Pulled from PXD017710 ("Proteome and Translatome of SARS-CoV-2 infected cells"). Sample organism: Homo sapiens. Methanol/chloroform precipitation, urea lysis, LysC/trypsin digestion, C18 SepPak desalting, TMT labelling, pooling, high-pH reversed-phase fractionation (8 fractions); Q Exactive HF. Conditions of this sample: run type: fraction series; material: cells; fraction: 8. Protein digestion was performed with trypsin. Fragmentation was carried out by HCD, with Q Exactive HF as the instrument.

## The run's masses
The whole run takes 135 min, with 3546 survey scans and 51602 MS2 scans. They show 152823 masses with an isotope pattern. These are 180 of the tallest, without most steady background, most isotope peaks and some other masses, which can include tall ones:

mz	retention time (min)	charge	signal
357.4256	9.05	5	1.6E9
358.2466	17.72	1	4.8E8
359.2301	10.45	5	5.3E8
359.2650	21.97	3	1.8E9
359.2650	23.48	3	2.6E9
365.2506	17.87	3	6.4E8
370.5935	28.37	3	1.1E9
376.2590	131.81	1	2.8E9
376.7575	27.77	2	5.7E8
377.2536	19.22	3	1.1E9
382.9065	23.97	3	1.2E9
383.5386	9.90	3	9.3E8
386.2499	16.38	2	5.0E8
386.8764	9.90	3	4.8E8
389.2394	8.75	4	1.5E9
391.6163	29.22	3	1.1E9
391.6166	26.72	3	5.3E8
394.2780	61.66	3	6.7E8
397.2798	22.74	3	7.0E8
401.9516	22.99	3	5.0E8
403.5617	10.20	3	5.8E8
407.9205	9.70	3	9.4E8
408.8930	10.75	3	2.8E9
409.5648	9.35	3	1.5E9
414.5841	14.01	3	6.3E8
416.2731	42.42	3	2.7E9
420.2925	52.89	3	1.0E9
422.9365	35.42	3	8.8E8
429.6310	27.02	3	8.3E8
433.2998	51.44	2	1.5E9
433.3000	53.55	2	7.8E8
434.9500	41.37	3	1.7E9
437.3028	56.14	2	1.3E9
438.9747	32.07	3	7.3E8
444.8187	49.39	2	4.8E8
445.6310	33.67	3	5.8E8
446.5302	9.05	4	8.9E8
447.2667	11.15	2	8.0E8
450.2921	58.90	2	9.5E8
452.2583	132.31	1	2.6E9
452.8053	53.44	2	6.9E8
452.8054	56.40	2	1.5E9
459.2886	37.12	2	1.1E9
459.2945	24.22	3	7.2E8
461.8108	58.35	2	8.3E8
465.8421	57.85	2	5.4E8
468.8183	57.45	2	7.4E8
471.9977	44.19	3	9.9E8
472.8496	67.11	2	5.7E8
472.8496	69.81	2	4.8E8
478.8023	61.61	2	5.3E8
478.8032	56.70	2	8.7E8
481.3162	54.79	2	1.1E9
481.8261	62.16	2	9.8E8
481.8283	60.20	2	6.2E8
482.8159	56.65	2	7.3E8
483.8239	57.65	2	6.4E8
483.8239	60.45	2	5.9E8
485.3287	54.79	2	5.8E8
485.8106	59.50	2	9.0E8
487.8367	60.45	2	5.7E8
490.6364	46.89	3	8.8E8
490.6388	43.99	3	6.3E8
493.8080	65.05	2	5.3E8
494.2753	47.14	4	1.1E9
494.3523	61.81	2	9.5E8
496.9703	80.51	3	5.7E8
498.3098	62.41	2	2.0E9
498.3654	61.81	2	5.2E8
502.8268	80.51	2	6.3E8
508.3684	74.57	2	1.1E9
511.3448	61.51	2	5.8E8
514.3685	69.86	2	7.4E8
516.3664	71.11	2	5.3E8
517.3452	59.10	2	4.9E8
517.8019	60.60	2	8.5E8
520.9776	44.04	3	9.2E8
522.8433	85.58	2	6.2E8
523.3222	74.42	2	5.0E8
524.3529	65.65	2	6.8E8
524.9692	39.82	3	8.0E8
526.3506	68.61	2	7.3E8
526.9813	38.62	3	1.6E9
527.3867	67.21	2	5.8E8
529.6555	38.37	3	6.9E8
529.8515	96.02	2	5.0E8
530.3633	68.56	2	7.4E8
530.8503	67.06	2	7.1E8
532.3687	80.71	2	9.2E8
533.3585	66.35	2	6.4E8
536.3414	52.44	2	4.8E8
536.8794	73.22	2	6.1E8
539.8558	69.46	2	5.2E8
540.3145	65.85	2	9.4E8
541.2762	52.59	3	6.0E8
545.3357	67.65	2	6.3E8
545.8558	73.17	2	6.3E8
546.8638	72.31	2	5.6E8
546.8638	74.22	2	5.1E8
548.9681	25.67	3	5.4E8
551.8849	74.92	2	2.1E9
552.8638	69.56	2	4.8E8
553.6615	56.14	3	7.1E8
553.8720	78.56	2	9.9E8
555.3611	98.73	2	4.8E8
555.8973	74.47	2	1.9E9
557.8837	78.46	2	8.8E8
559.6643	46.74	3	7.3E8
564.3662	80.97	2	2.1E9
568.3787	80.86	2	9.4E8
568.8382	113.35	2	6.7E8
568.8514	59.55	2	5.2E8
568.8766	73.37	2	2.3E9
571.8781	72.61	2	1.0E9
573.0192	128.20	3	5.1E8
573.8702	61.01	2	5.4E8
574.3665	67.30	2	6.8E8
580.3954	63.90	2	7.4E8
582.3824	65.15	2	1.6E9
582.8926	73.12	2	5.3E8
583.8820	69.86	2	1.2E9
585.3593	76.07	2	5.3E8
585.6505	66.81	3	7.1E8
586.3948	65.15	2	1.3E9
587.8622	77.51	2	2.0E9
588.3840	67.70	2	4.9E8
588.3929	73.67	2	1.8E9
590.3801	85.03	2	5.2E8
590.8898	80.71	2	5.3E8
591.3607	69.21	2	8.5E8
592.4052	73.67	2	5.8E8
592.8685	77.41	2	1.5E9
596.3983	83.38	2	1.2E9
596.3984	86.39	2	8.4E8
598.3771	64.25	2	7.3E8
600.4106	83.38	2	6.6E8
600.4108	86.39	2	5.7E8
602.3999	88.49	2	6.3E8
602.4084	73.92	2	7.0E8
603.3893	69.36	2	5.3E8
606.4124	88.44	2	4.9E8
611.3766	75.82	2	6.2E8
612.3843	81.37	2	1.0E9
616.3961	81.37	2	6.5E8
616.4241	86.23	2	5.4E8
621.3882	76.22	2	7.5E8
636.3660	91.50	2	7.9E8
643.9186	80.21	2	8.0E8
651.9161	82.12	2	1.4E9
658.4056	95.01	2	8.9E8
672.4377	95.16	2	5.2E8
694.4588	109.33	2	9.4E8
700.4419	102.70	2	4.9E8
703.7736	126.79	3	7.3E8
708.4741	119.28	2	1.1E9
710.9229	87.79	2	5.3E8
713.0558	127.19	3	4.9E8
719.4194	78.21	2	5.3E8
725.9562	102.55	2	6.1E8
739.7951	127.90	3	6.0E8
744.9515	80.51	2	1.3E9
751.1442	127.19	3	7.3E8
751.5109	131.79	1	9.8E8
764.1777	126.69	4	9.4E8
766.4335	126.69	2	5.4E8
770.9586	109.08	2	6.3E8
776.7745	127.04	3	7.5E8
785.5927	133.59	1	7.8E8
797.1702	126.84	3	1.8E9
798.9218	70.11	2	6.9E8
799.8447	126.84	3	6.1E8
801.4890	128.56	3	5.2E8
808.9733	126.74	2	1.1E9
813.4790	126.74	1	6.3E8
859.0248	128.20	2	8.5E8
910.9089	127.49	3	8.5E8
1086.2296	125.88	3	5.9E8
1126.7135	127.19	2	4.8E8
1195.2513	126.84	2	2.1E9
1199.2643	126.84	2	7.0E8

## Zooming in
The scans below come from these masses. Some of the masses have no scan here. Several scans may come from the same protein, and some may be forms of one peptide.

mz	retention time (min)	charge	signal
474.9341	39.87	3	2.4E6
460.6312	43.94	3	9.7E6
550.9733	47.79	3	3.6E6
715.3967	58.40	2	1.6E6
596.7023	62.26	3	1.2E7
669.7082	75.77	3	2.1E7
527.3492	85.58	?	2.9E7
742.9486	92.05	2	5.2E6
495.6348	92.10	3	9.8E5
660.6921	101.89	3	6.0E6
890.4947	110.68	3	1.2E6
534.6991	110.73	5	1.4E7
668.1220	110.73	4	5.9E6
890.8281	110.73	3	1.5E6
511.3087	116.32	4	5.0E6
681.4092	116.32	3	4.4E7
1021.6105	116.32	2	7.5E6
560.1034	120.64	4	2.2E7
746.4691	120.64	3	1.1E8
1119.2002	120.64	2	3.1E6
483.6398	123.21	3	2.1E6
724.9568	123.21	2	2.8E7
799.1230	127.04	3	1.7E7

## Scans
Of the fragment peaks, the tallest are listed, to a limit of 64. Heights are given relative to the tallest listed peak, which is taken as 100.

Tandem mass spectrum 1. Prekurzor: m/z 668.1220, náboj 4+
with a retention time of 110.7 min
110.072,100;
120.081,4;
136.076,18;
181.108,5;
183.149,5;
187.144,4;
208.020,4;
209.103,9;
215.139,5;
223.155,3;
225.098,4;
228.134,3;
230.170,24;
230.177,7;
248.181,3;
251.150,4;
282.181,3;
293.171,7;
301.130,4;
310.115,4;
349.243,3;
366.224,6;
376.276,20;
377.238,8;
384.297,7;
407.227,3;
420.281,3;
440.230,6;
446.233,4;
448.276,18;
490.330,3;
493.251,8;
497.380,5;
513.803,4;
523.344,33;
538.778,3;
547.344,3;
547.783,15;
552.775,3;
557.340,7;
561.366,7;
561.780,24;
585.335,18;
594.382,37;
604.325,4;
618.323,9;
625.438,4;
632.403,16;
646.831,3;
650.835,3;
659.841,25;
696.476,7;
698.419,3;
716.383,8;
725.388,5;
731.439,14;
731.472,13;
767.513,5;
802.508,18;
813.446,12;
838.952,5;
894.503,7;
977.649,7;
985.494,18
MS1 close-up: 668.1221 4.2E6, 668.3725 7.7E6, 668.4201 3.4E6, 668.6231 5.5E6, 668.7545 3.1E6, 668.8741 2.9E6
Candidates:
1. (tmt)-FAHIDGDHLTLLNVYHAFK(tmt), secure
Protein: ATP-dependent RNA helicase DHX15 (DHX15, O43143)
Interpreted peaks:
mz,ion
376.276,y1
523.344,y2
594.382,y3
731.439,y4
366.224,y4(2+)
894.503,y5
377.238,b1
448.276,b2
585.335,b3
293.171,b3(2+)
698.419,b4
813.446,b5
407.227,b5(2+)
985.494,b7
493.251,b7(2+)
561.780,b8(2+)
618.323,b9(2+)
446.233,b10(3+)
725.388,b11(2+)
838.952,b13(2+)
716.383,b17(3+)
552.775,b8-18(2+)
659.841,b10-18(2+)
349.243,a1
420.281,a2
557.340,a3
181.108,internal-AH-28
187.144,internal-LT-28
209.103,internal-AH
215.139,internal-LT
223.155,internal-HI-28
228.134,internal-LN
251.150,internal-HI
301.130,internal-YH
310.115,internal-GDH
110.072,immonium H
120.081,immonium F
136.076,immonium Y
230.170,tag ion

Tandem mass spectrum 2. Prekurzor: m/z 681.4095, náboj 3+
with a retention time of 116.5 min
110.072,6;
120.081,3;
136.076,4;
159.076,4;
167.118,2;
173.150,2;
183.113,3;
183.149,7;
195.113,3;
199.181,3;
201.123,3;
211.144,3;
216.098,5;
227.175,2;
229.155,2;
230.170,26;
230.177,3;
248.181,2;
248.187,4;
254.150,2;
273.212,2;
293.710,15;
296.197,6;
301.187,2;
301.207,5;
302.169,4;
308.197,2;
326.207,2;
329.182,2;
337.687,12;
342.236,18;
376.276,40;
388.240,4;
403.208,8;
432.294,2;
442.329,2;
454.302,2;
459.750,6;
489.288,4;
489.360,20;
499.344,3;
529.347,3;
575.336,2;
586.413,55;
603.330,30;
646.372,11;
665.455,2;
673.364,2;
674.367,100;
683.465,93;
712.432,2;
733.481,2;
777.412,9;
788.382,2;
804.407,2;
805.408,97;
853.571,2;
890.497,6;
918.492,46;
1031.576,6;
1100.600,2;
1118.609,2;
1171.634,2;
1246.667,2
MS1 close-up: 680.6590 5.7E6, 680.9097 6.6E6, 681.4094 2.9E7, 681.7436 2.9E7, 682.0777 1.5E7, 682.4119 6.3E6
Candidates:
1. (tmt)-ASTNAMLISAGLPPLK(tmt), secure
Protein: ATP-dependent RNA helicase DHX15 (DHX15, O43143)
Interpreted peaks:
mz,ion
376.276,y1
489.360,y2
586.413,y3
293.710,y3(2+)
683.465,y4
342.236,y4(2+)
853.571,y6
301.207,b1
388.240,b2
489.288,b3
603.330,b4
674.367,b5
805.408,b6
918.492,b7
1031.576,b8
1118.609,b9
1246.667,b11
665.455,y4-18
788.382,b6-17
1100.600,b9-18
1171.634,b10-18
273.212,a1
575.336,a4
646.372,a5
777.412,a6
890.497,a7
159.076,internal-SA
167.118,internal-PP-28
183.113,internal-IS-18
183.149,internal-LP-28
195.113,internal-PP
199.181,internal-LI-28
201.123,internal-IS
211.144,internal-LP
216.098,internal-TN
227.175,internal-LI
308.197,internal-LPP
329.182,internal-ISAG
230.170,tag ion

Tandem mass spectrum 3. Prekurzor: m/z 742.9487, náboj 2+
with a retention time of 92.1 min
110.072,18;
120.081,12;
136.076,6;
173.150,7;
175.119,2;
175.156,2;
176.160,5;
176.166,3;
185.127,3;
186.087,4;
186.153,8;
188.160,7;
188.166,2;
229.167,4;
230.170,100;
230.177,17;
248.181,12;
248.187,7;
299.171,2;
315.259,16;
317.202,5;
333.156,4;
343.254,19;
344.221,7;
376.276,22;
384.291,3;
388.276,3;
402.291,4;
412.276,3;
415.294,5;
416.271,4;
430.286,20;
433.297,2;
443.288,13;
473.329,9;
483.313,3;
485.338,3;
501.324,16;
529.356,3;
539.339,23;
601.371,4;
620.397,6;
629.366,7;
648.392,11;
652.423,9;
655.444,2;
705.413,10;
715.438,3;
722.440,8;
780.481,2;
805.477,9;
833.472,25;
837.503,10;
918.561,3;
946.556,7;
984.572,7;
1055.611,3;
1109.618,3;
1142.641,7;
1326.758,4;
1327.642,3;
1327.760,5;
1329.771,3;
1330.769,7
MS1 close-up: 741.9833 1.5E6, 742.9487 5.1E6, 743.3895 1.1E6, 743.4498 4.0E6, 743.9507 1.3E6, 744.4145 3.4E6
Candidates:
1. (tmt)-LSAFGQIYK(tmt), secure
Protein: Spermatid perinuclear RNA-binding protein (STRBP, Q96SI9)
Interpreted peaks:
mz,ion
376.276,y1
539.339,y2
652.423,y3
780.481,y4
837.503,y5
984.572,y6
1055.611,y7
1142.641,y8
343.254,b1
430.286,b2
501.324,b3
648.392,b4
705.413,b5
833.472,b6
946.556,b7
1109.618,b8
412.276,b2-18
483.313,b3-18
315.259,a1
402.291,a2
473.329,a3
620.397,a4
805.477,a6
918.561,a7
186.087,internal-GQ
299.171,internal-GQI
333.156,internal-FGQ
120.081,immonium F
136.076,immonium Y
230.170,tag ion

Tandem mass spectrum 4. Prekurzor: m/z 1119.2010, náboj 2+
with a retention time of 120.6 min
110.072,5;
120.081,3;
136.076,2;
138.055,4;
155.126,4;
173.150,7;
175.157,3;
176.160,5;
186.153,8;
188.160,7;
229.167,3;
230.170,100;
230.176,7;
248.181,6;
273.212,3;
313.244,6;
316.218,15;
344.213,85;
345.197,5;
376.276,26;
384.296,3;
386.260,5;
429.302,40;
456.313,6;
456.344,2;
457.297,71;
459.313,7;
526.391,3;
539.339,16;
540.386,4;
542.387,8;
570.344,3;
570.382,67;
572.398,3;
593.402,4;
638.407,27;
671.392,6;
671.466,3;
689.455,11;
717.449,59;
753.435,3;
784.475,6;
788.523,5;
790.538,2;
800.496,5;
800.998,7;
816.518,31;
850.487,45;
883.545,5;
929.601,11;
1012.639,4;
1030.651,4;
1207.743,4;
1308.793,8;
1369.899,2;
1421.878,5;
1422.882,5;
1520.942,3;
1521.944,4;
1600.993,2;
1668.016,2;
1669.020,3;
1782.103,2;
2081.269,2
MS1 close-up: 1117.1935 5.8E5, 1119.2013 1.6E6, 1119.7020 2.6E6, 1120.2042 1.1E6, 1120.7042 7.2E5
Candidates:
1. (tmt)-NILFVITK(tmt)PDVYK(tmt), secure
Protein: Nascent polypeptide-associated complex subunit alpha (NACA, Q13765) (or a close relative)
Interpreted peaks:
mz,ion
376.276,y1
539.339,y2
638.407,y3
753.435,y4
850.487,y5
1207.743,y6
1308.793,y7
1421.878,y8
1520.942,y9
1668.016,y10
344.213,b1
457.297,b2
570.382,b3
717.449,b4
816.518,b5
929.601,b6
1030.651,b7
800.496,b10(2+)
1012.639,b7-18
1369.899,b8-18
316.218,a1
429.302,a2
542.387,a3
689.455,a4
788.523,a5
459.313,internal-TK(tmt)
570.344,internal-K(tmt)PD
572.398,internal-ITK(tmt)
671.392,internal-TK(tmt)PD
671.466,internal-VITK(tmt)
120.081,immonium F
136.076,immonium Y
230.170,tag ion
800.998,b10(2+) M+1
1422.882,y8 M+1
1521.944,y9 M+1
1669.020,y10 M+1

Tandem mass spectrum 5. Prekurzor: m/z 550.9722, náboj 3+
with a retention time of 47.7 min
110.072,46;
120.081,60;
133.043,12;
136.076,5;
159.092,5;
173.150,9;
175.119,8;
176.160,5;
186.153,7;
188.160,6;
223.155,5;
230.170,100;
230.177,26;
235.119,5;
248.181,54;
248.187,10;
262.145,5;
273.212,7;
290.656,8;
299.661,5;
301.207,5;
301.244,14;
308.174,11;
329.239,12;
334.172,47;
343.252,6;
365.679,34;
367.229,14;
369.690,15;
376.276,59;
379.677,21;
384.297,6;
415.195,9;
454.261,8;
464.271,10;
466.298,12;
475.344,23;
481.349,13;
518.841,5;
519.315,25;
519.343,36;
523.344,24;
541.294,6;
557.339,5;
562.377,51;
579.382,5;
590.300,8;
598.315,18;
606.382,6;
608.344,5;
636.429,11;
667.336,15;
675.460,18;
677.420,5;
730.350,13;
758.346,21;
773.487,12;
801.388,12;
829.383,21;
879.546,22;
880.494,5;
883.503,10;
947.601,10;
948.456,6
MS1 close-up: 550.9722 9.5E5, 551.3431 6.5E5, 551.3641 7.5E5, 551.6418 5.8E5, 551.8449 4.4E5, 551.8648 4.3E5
Candidates:
1. (tmt)-HSSGC(cam)AFLSVK(tmt), secure
Protein: Baculoviral IAP repeat-containing protein 5 (BIRC5, O15392)
Interpreted peaks:
mz,ion
376.276,y1
475.344,y2
562.377,y3
675.460,y4
367.229,b1
454.261,b2
541.294,b3
598.315,b4
299.661,b4(2+)
758.346,b5
379.677,b5(2+)
829.383,b6
415.195,b6(2+)
262.145,b3-18(2+)
290.656,b4-18(2+)
730.350,a5
801.388,a6
110.072,immonium H
120.081,immonium F
133.043,immonium C(cam)
230.170,tag ion

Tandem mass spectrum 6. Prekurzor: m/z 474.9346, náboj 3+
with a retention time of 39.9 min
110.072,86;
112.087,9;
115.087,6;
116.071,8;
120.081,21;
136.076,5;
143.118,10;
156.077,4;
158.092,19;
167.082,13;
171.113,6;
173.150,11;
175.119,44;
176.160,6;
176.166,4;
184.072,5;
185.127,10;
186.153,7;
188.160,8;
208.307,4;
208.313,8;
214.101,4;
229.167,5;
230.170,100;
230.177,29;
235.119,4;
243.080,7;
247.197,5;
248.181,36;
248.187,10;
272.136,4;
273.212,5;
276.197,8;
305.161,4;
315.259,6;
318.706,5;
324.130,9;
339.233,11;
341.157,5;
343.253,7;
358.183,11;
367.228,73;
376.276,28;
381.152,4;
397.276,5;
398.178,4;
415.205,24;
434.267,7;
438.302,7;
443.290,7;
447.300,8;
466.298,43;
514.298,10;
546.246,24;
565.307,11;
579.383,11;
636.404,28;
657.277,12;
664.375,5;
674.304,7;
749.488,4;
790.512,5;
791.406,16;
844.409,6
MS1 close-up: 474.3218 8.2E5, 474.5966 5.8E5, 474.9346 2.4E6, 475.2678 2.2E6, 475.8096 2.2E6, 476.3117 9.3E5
Candidates:
1. (tmt)-HVIGLQMGS(-h2o)NR, probable
Protein: Transgelin (TAGLN, Q01995)
Interpreted peaks:
mz,ion
175.119,y1
358.183,y3
415.205,y4
546.246,y5
674.304,y6
844.409,y8
367.228,b1
466.298,b2
579.383,b3
636.404,b4
318.706,b4(2+)
749.488,b5
158.092,y1-17
272.136,y2-17
341.157,y3-17
398.178,y4-17
657.277,y6-17
339.233,a1
438.302,a2
143.118,internal-IG-28
156.077,internal-S(-h2o)N-28
171.113,internal-IG
184.072,internal-S(-h2o)N
110.072,immonium H
112.087,immonium R-17
230.170,tag ion

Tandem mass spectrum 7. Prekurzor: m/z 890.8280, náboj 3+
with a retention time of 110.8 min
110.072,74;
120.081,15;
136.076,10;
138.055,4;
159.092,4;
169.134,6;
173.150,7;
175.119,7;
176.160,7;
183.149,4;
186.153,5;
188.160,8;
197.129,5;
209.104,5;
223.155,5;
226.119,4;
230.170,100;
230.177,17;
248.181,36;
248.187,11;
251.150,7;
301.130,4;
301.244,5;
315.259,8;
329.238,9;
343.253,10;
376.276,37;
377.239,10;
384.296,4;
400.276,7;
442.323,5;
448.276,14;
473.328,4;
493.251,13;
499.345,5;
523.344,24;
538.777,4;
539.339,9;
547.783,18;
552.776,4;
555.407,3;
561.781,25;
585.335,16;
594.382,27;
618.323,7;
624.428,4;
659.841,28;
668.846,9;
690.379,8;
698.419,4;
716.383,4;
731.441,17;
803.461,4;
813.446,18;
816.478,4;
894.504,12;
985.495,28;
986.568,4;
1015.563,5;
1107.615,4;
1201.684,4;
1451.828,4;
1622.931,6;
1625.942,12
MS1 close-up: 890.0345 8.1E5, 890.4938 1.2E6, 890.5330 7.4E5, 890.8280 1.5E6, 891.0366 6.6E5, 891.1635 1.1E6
Candidates:
1. (tmt)-FAHIDGDHLTLLNVYHAFK(tmt) as its M+1 isotope, secure
Protein: ATP-dependent RNA helicase DHX15 (DHX15, O43143)
Interpreted peaks:
mz,ion
376.276,y1
523.344,y2
594.382,y3
731.441,y4
894.504,y5
1107.615,y7
377.239,b1
448.276,b2
585.335,b3
698.419,b4
813.446,b5
985.495,b7
493.251,b7(2+)
561.781,b8(2+)
618.323,b9(2+)
668.846,b10(2+)
552.776,b8-18(2+)
659.841,b10-18(2+)
716.383,b11-18(2+)
209.104,internal-AH
223.155,internal-HI-28
251.150,internal-HI
301.130,internal-YH
110.072,immonium H
120.081,immonium F
136.076,immonium Y
230.170,tag ion

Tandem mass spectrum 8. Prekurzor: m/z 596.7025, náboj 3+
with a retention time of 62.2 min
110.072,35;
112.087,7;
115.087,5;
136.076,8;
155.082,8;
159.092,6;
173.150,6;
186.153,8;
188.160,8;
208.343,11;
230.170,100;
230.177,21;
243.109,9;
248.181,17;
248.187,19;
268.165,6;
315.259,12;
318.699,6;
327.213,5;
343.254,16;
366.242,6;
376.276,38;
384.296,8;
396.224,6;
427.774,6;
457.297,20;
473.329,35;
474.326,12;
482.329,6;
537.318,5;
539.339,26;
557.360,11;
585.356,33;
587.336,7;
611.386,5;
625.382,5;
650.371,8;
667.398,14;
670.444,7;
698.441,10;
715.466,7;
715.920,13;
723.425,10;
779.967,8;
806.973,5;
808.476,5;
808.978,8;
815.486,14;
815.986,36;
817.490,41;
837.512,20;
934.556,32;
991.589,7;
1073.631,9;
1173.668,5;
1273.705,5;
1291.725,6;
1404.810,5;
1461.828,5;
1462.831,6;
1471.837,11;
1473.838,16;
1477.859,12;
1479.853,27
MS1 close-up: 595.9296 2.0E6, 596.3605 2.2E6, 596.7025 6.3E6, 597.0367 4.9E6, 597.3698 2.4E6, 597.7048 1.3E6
Candidates:
1. (tmt)-LNQIRPGLQYK(tmt), secure
Protein: Spermatid perinuclear RNA-binding protein (STRBP, Q96SI9)
Interpreted peaks:
mz,ion
376.276,y1
539.339,y2
667.398,y3
934.556,y6
723.425,y10(2+)
343.254,b1
457.297,b2
585.356,b3
698.441,b4
427.774,b5(2+)
625.382,b9(2+)
650.371,y3-17
1073.631,y7-17
537.318,y7-17(2+)
991.589,b7-17
315.259,a1
557.360,a3
670.444,a4
268.165,internal-PGL
396.224,internal-PGLQ
112.087,immonium R-17
136.076,immonium Y
230.170,tag ion

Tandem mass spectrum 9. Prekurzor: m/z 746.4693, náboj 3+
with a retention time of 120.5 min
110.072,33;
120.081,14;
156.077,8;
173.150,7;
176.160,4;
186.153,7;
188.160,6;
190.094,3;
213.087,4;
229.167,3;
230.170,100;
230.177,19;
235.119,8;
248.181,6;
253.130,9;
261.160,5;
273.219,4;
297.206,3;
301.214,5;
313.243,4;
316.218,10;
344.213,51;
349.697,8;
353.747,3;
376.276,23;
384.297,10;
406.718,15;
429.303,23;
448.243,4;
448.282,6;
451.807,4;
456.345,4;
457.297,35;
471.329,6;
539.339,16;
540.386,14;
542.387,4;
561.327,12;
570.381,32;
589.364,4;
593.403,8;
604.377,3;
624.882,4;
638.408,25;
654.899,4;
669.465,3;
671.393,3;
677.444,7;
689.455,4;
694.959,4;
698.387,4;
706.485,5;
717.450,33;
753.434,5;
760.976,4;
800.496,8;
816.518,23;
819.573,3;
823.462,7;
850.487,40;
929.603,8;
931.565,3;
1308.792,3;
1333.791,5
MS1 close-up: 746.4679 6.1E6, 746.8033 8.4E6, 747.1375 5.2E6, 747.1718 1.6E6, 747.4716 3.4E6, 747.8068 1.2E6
The same neutral mass as scan 4, in a different charge state and at about the same time. The peaks in common include that scan's b6, b10(2+), y1, y2, y3, y4, y5 and y7.
Candidates:
1. (tmt)-NILFVITK(tmt)PDVYK(tmt), secure
Protein: Nascent polypeptide-associated complex subunit alpha (NACA, Q13765) (or a close relative)
Interpreted peaks:
mz,ion
376.276,y1
539.339,y2
638.408,y3
753.434,y4
850.487,y5
604.377,y6(2+)
1308.792,y7
654.899,y7(2+)
760.976,y9(2+)
344.213,b1
457.297,b2
570.381,b3
717.450,b4
816.518,b5
929.603,b6
800.496,b10(2+)
931.565,b12(2+)
316.218,a1
429.303,a2
542.387,a3
689.455,a4
213.087,internal-PD
261.160,internal-LF
671.393,internal-TK(tmt)PD
120.081,immonium F
230.170,tag ion

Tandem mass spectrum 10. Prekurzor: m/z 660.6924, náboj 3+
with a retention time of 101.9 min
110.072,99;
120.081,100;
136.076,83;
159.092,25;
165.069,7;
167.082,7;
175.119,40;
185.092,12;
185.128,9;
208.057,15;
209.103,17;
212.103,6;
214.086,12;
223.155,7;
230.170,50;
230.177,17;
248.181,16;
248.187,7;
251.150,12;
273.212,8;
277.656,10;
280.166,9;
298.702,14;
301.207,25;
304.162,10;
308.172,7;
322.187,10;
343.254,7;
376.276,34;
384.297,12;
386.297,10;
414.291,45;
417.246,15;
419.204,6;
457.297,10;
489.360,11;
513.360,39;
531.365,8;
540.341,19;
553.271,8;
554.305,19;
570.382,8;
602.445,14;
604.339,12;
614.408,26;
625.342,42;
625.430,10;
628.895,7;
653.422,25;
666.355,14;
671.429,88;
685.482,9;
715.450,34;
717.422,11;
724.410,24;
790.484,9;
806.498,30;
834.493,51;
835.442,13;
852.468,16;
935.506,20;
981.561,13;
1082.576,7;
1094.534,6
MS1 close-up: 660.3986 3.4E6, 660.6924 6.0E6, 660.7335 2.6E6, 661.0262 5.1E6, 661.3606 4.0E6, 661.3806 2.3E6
Candidates:
1. (tmt)-ALVTGYFM(ox)QVAHLER, secure
Protein: ATP-dependent RNA helicase DHX15 (DHX15, O43143)
Interpreted peaks:
mz,ion
175.119,y1
304.162,y2
417.246,y3
554.305,y4
277.656,y4(2+)
625.342,y5
724.410,y6
852.468,y7
301.207,b1
414.291,b2
513.360,b3
614.408,b4
671.429,b5
834.493,b6
981.561,b7
835.442,y7-17
935.506,y8-64
1082.576,y9-64
653.422,b5-18
273.212,a1
386.297,a2
806.498,a6
209.103,internal-AH
223.155,internal-HL-28
251.150,internal-HL
308.172,internal-VAH
322.187,internal-AHL
110.072,immonium H
120.081,immonium F
136.076,immonium Y
230.170,tag ion

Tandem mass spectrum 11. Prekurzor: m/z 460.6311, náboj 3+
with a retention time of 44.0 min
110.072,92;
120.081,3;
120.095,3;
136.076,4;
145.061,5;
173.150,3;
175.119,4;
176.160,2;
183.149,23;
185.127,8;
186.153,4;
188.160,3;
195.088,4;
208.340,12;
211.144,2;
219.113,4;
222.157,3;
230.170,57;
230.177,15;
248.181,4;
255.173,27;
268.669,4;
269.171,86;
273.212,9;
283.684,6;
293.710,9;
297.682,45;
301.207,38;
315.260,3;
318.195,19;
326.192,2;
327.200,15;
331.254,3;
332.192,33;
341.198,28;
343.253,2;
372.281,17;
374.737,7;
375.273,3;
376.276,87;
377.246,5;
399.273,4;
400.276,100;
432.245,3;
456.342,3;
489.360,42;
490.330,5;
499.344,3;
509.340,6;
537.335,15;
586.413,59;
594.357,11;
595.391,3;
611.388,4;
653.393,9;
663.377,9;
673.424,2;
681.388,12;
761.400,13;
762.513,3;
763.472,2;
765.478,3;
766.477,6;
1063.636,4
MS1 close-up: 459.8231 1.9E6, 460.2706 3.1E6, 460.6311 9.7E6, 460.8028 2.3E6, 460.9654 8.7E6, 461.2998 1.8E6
Candidates:
1. (tmt)-AVHGSLPIK(tmt), secure
Protein: Pre-mRNA-processing factor 39 (PRPF39, Q86UA1)
Interpreted peaks:
mz,ion
376.276,y1
489.360,y2
586.413,y3
293.710,y3(2+)
301.207,b1
400.276,b2
537.335,b3
269.171,b3(2+)
594.357,b4
297.682,b4(2+)
681.388,b5
341.198,b5(2+)
663.377,b5-18
332.192,b5-18(2+)
273.212,a1
372.281,a2
509.340,a3
653.393,a5
145.061,internal-GS
183.149,internal-LP-28
195.088,internal-HG
211.144,internal-LP
110.072,immonium H
230.170,tag ion

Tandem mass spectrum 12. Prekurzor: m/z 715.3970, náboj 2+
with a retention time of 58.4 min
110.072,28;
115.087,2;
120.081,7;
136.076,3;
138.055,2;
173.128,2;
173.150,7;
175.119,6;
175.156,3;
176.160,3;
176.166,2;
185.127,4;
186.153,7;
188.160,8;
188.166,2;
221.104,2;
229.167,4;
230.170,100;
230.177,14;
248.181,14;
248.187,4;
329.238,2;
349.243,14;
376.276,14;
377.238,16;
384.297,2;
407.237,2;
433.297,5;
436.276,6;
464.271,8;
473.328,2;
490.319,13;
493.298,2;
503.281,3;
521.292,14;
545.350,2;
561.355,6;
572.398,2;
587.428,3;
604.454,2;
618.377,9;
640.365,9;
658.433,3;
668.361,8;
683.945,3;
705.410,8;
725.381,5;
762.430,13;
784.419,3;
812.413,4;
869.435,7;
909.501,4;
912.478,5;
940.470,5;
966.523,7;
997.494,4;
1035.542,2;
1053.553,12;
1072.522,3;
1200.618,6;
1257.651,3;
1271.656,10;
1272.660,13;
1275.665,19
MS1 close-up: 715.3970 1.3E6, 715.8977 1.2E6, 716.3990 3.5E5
Candidates:
1. (tmt)-FSGFGSGAGGK(tmt), secure
Protein: Nuclear pore complex protein Nup50 (NUP50, Q9UKX7)
Interpreted peaks:
mz,ion
376.276,y1
433.297,y2
490.319,y3
561.355,y4
618.377,y5
705.410,y6
762.430,y7
909.501,y8
966.523,y9
1053.553,y10
377.238,b1
464.271,b2
521.292,b3
668.361,b4
725.381,b5
812.413,b6
869.435,b7
940.470,b8
997.494,b9
1035.542,y10-18
503.281,b3-18
349.243,a1
436.276,a2
493.298,a3
640.365,a4
784.419,a6
912.478,a8
120.081,immonium F
230.170,tag ion

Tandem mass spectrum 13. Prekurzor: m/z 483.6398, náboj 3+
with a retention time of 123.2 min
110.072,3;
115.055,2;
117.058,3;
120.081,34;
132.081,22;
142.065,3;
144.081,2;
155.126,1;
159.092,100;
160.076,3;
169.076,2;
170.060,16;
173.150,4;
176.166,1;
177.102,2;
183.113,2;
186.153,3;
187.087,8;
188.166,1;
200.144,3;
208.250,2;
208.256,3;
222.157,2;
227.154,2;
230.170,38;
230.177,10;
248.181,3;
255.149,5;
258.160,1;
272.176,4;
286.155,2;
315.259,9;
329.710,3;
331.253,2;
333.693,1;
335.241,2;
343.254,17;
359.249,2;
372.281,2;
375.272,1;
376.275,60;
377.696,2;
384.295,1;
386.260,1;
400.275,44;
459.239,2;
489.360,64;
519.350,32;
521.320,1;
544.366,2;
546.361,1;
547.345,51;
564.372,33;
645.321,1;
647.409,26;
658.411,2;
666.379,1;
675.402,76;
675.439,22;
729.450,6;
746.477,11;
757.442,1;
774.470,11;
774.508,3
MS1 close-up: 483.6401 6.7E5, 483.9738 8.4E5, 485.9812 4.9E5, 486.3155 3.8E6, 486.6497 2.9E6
Candidates:
1. (tmt)-LGFQVWLK(tmt), secure
Protein: Transgelin (TAGLN, Q01995)
Interpreted peaks:
mz,ion
376.275,y1
489.360,y2
675.439,y3
774.508,y4
343.254,b1
400.275,b2
547.345,b3
675.402,b4
774.470,b5
359.249,y1-17
658.411,y3-17
329.710,y3-17(2+)
757.442,b5-17
315.259,a1
372.281,a2
519.350,a3
647.409,a4
746.477,a5
258.160,internal-VW-28
286.155,internal-VW
120.081,immonium F
159.092,immonium W
230.170,tag ion

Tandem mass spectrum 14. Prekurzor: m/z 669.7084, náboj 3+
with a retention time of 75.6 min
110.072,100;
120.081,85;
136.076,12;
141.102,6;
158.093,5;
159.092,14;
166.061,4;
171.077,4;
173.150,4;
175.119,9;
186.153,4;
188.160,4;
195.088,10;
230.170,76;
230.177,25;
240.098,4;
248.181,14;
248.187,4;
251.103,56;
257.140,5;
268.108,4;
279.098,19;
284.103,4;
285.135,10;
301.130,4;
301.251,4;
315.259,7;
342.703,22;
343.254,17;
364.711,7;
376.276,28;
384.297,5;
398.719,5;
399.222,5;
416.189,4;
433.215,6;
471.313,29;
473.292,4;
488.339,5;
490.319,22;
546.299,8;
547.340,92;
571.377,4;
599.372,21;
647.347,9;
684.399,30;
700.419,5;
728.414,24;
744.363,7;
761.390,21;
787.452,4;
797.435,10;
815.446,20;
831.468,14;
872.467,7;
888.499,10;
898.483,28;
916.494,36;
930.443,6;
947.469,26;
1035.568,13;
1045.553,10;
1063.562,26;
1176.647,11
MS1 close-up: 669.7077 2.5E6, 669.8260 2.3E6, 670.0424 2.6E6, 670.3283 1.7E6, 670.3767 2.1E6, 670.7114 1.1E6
Candidates:
1. (tmt)-LQQESTFLFHGNK(tmt), secure
Protein: Nuclear pore complex protein Nup50 (NUP50, Q9UKX7)
Interpreted peaks:
mz,ion
376.276,y1
490.319,y2
547.340,y3
684.399,y4
342.703,y4(2+)
831.468,y5
343.254,b1
471.313,b2
599.372,b3
728.414,b4
815.446,b5
916.494,b6
1063.562,b7
1176.647,b8
473.292,y2-17
797.435,b5-18
898.483,b6-18
1045.553,b7-18
315.259,a1
571.377,a3
700.419,a4
787.452,a5
888.499,a6
1035.568,a7
195.088,internal-HG
257.140,internal-FH-28
285.135,internal-FH
110.072,immonium H
120.081,immonium F
230.170,tag ion

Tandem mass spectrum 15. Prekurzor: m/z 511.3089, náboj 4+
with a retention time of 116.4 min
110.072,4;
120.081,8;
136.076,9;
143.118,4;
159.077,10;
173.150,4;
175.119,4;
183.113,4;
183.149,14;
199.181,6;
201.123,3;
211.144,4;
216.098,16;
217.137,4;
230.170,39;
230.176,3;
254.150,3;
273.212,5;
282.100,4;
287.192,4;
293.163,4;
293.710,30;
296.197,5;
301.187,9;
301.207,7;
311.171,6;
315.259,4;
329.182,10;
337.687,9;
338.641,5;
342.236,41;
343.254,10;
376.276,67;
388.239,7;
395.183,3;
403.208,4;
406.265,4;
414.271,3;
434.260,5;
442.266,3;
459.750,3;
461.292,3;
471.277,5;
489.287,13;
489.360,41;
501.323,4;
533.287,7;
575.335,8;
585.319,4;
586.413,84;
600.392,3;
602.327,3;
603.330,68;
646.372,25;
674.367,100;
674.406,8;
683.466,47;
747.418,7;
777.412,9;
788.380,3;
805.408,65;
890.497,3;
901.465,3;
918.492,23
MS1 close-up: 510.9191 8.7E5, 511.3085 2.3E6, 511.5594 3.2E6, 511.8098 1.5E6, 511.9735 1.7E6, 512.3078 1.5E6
Same neutral mass as scan 2, at another charge and at about the same time. The peaks in common include scan 2's b6, b7, y1, y2, y3, y3(2+), y4 and y4(2+).
Candidates:
1. (tmt)-ASTNAMLISAGLPPLK(tmt), secure
Protein: ATP-dependent RNA helicase DHX15 (DHX15, O43143)
Interpreted peaks:
mz,ion
376.276,y1
489.360,y2
586.413,y3
293.710,y3(2+)
683.466,y4
342.236,y4(2+)
301.207,b1
388.239,b2
489.287,b3
603.330,b4
674.367,b5
805.408,b6
918.492,b7
471.277,b3-18
585.319,b4-18
788.380,b6-17
901.465,b7-17
273.212,a1
461.292,a3
575.335,a4
777.412,a6
890.497,a7
159.077,internal-SA
183.113,internal-IS-18
183.149,internal-LP-28
201.123,internal-IS
211.144,internal-LP
216.098,internal-TN
329.182,internal-ISAG
230.170,tag ion
Further peaks fit a co-eluting peptide: (tmt)-LPAYLTIQMVR/3 at m/z 511.97, with y1 175.119, y4 533.287, y5 646.372, b4 674.406, y6 747.418

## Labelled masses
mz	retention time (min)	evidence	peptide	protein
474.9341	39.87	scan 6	(tmt)-HVIGLQMGS(-h2o)NR	TAGLN
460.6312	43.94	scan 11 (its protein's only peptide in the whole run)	(tmt)-AVHGSLPIK(tmt)	PRPF39 (rests on one peptide)
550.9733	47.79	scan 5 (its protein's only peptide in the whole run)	(tmt)-HSSGC(cam)AFLSVK(tmt)	BIRC5 (rests on one peptide)
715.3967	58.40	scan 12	(tmt)-FSGFGSGAGGK(tmt)	NUP50
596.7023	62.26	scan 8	(tmt)-LNQIRPGLQYK(tmt)	STRBP
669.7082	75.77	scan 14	(tmt)-LQQESTFLFHGNK(tmt)	NUP50
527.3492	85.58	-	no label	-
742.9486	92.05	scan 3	(tmt)-LSAFGQIYK(tmt)	STRBP
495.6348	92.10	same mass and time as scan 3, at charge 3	(tmt)-LSAFGQIYK(tmt)	STRBP
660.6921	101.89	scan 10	(tmt)-ALVTGYFM(ox)QVAHLER	DHX15
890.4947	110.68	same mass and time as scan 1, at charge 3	(tmt)-FAHIDGDHLTLLNVYHAFK(tmt)	DHX15
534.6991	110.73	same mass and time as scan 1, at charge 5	(tmt)-FAHIDGDHLTLLNVYHAFK(tmt)	DHX15
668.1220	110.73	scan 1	(tmt)-FAHIDGDHLTLLNVYHAFK(tmt)	DHX15
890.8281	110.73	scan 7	(tmt)-FAHIDGDHLTLLNVYHAFK(tmt) as its M+1 isotope	DHX15
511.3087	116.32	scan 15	(tmt)-ASTNAMLISAGLPPLK(tmt)	DHX15
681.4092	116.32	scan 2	(tmt)-ASTNAMLISAGLPPLK(tmt)	DHX15
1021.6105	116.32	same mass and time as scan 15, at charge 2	(tmt)-ASTNAMLISAGLPPLK(tmt)	DHX15
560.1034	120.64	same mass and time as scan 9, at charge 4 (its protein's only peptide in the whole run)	(tmt)-NILFVITK(tmt)PDVYK(tmt)	NACA (or a close relative) (rests on one peptide)
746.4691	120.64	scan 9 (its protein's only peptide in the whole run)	(tmt)-NILFVITK(tmt)PDVYK(tmt)	NACA (or a close relative) (rests on one peptide)
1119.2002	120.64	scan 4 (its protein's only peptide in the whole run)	(tmt)-NILFVITK(tmt)PDVYK(tmt)	NACA (or a close relative) (rests on one peptide)
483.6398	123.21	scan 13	(tmt)-LGFQVWLK(tmt)	TAGLN
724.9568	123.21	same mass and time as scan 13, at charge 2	(tmt)-LGFQVWLK(tmt)	TAGLN
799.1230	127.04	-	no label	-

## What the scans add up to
- Scans 1, 2, 7, 10 and 15: 3 peptides of ATP-dependent RNA helicase DHX15 (DHX15, O43143). These scans cover residues 63-78, 617-635 and 692-706 of its 795 residues.
- Scans 3 and 8: 2 peptides of Spermatid perinuclear RNA-binding protein (STRBP, Q96SI9). These scans cover residues 316-324 and 395-405 of its 672 residues.
- Scans 6 and 13: 2 peptides of Transgelin (TAGLN, Q01995). These scans cover residues 50-57 and 173-183 of its 201 residues.
- Scans 12 and 14: 2 peptides of Nuclear pore complex protein Nup50 (NUP50, Q9UKX7). These scans cover residues 73-83 and 230-242 of its 468 residues.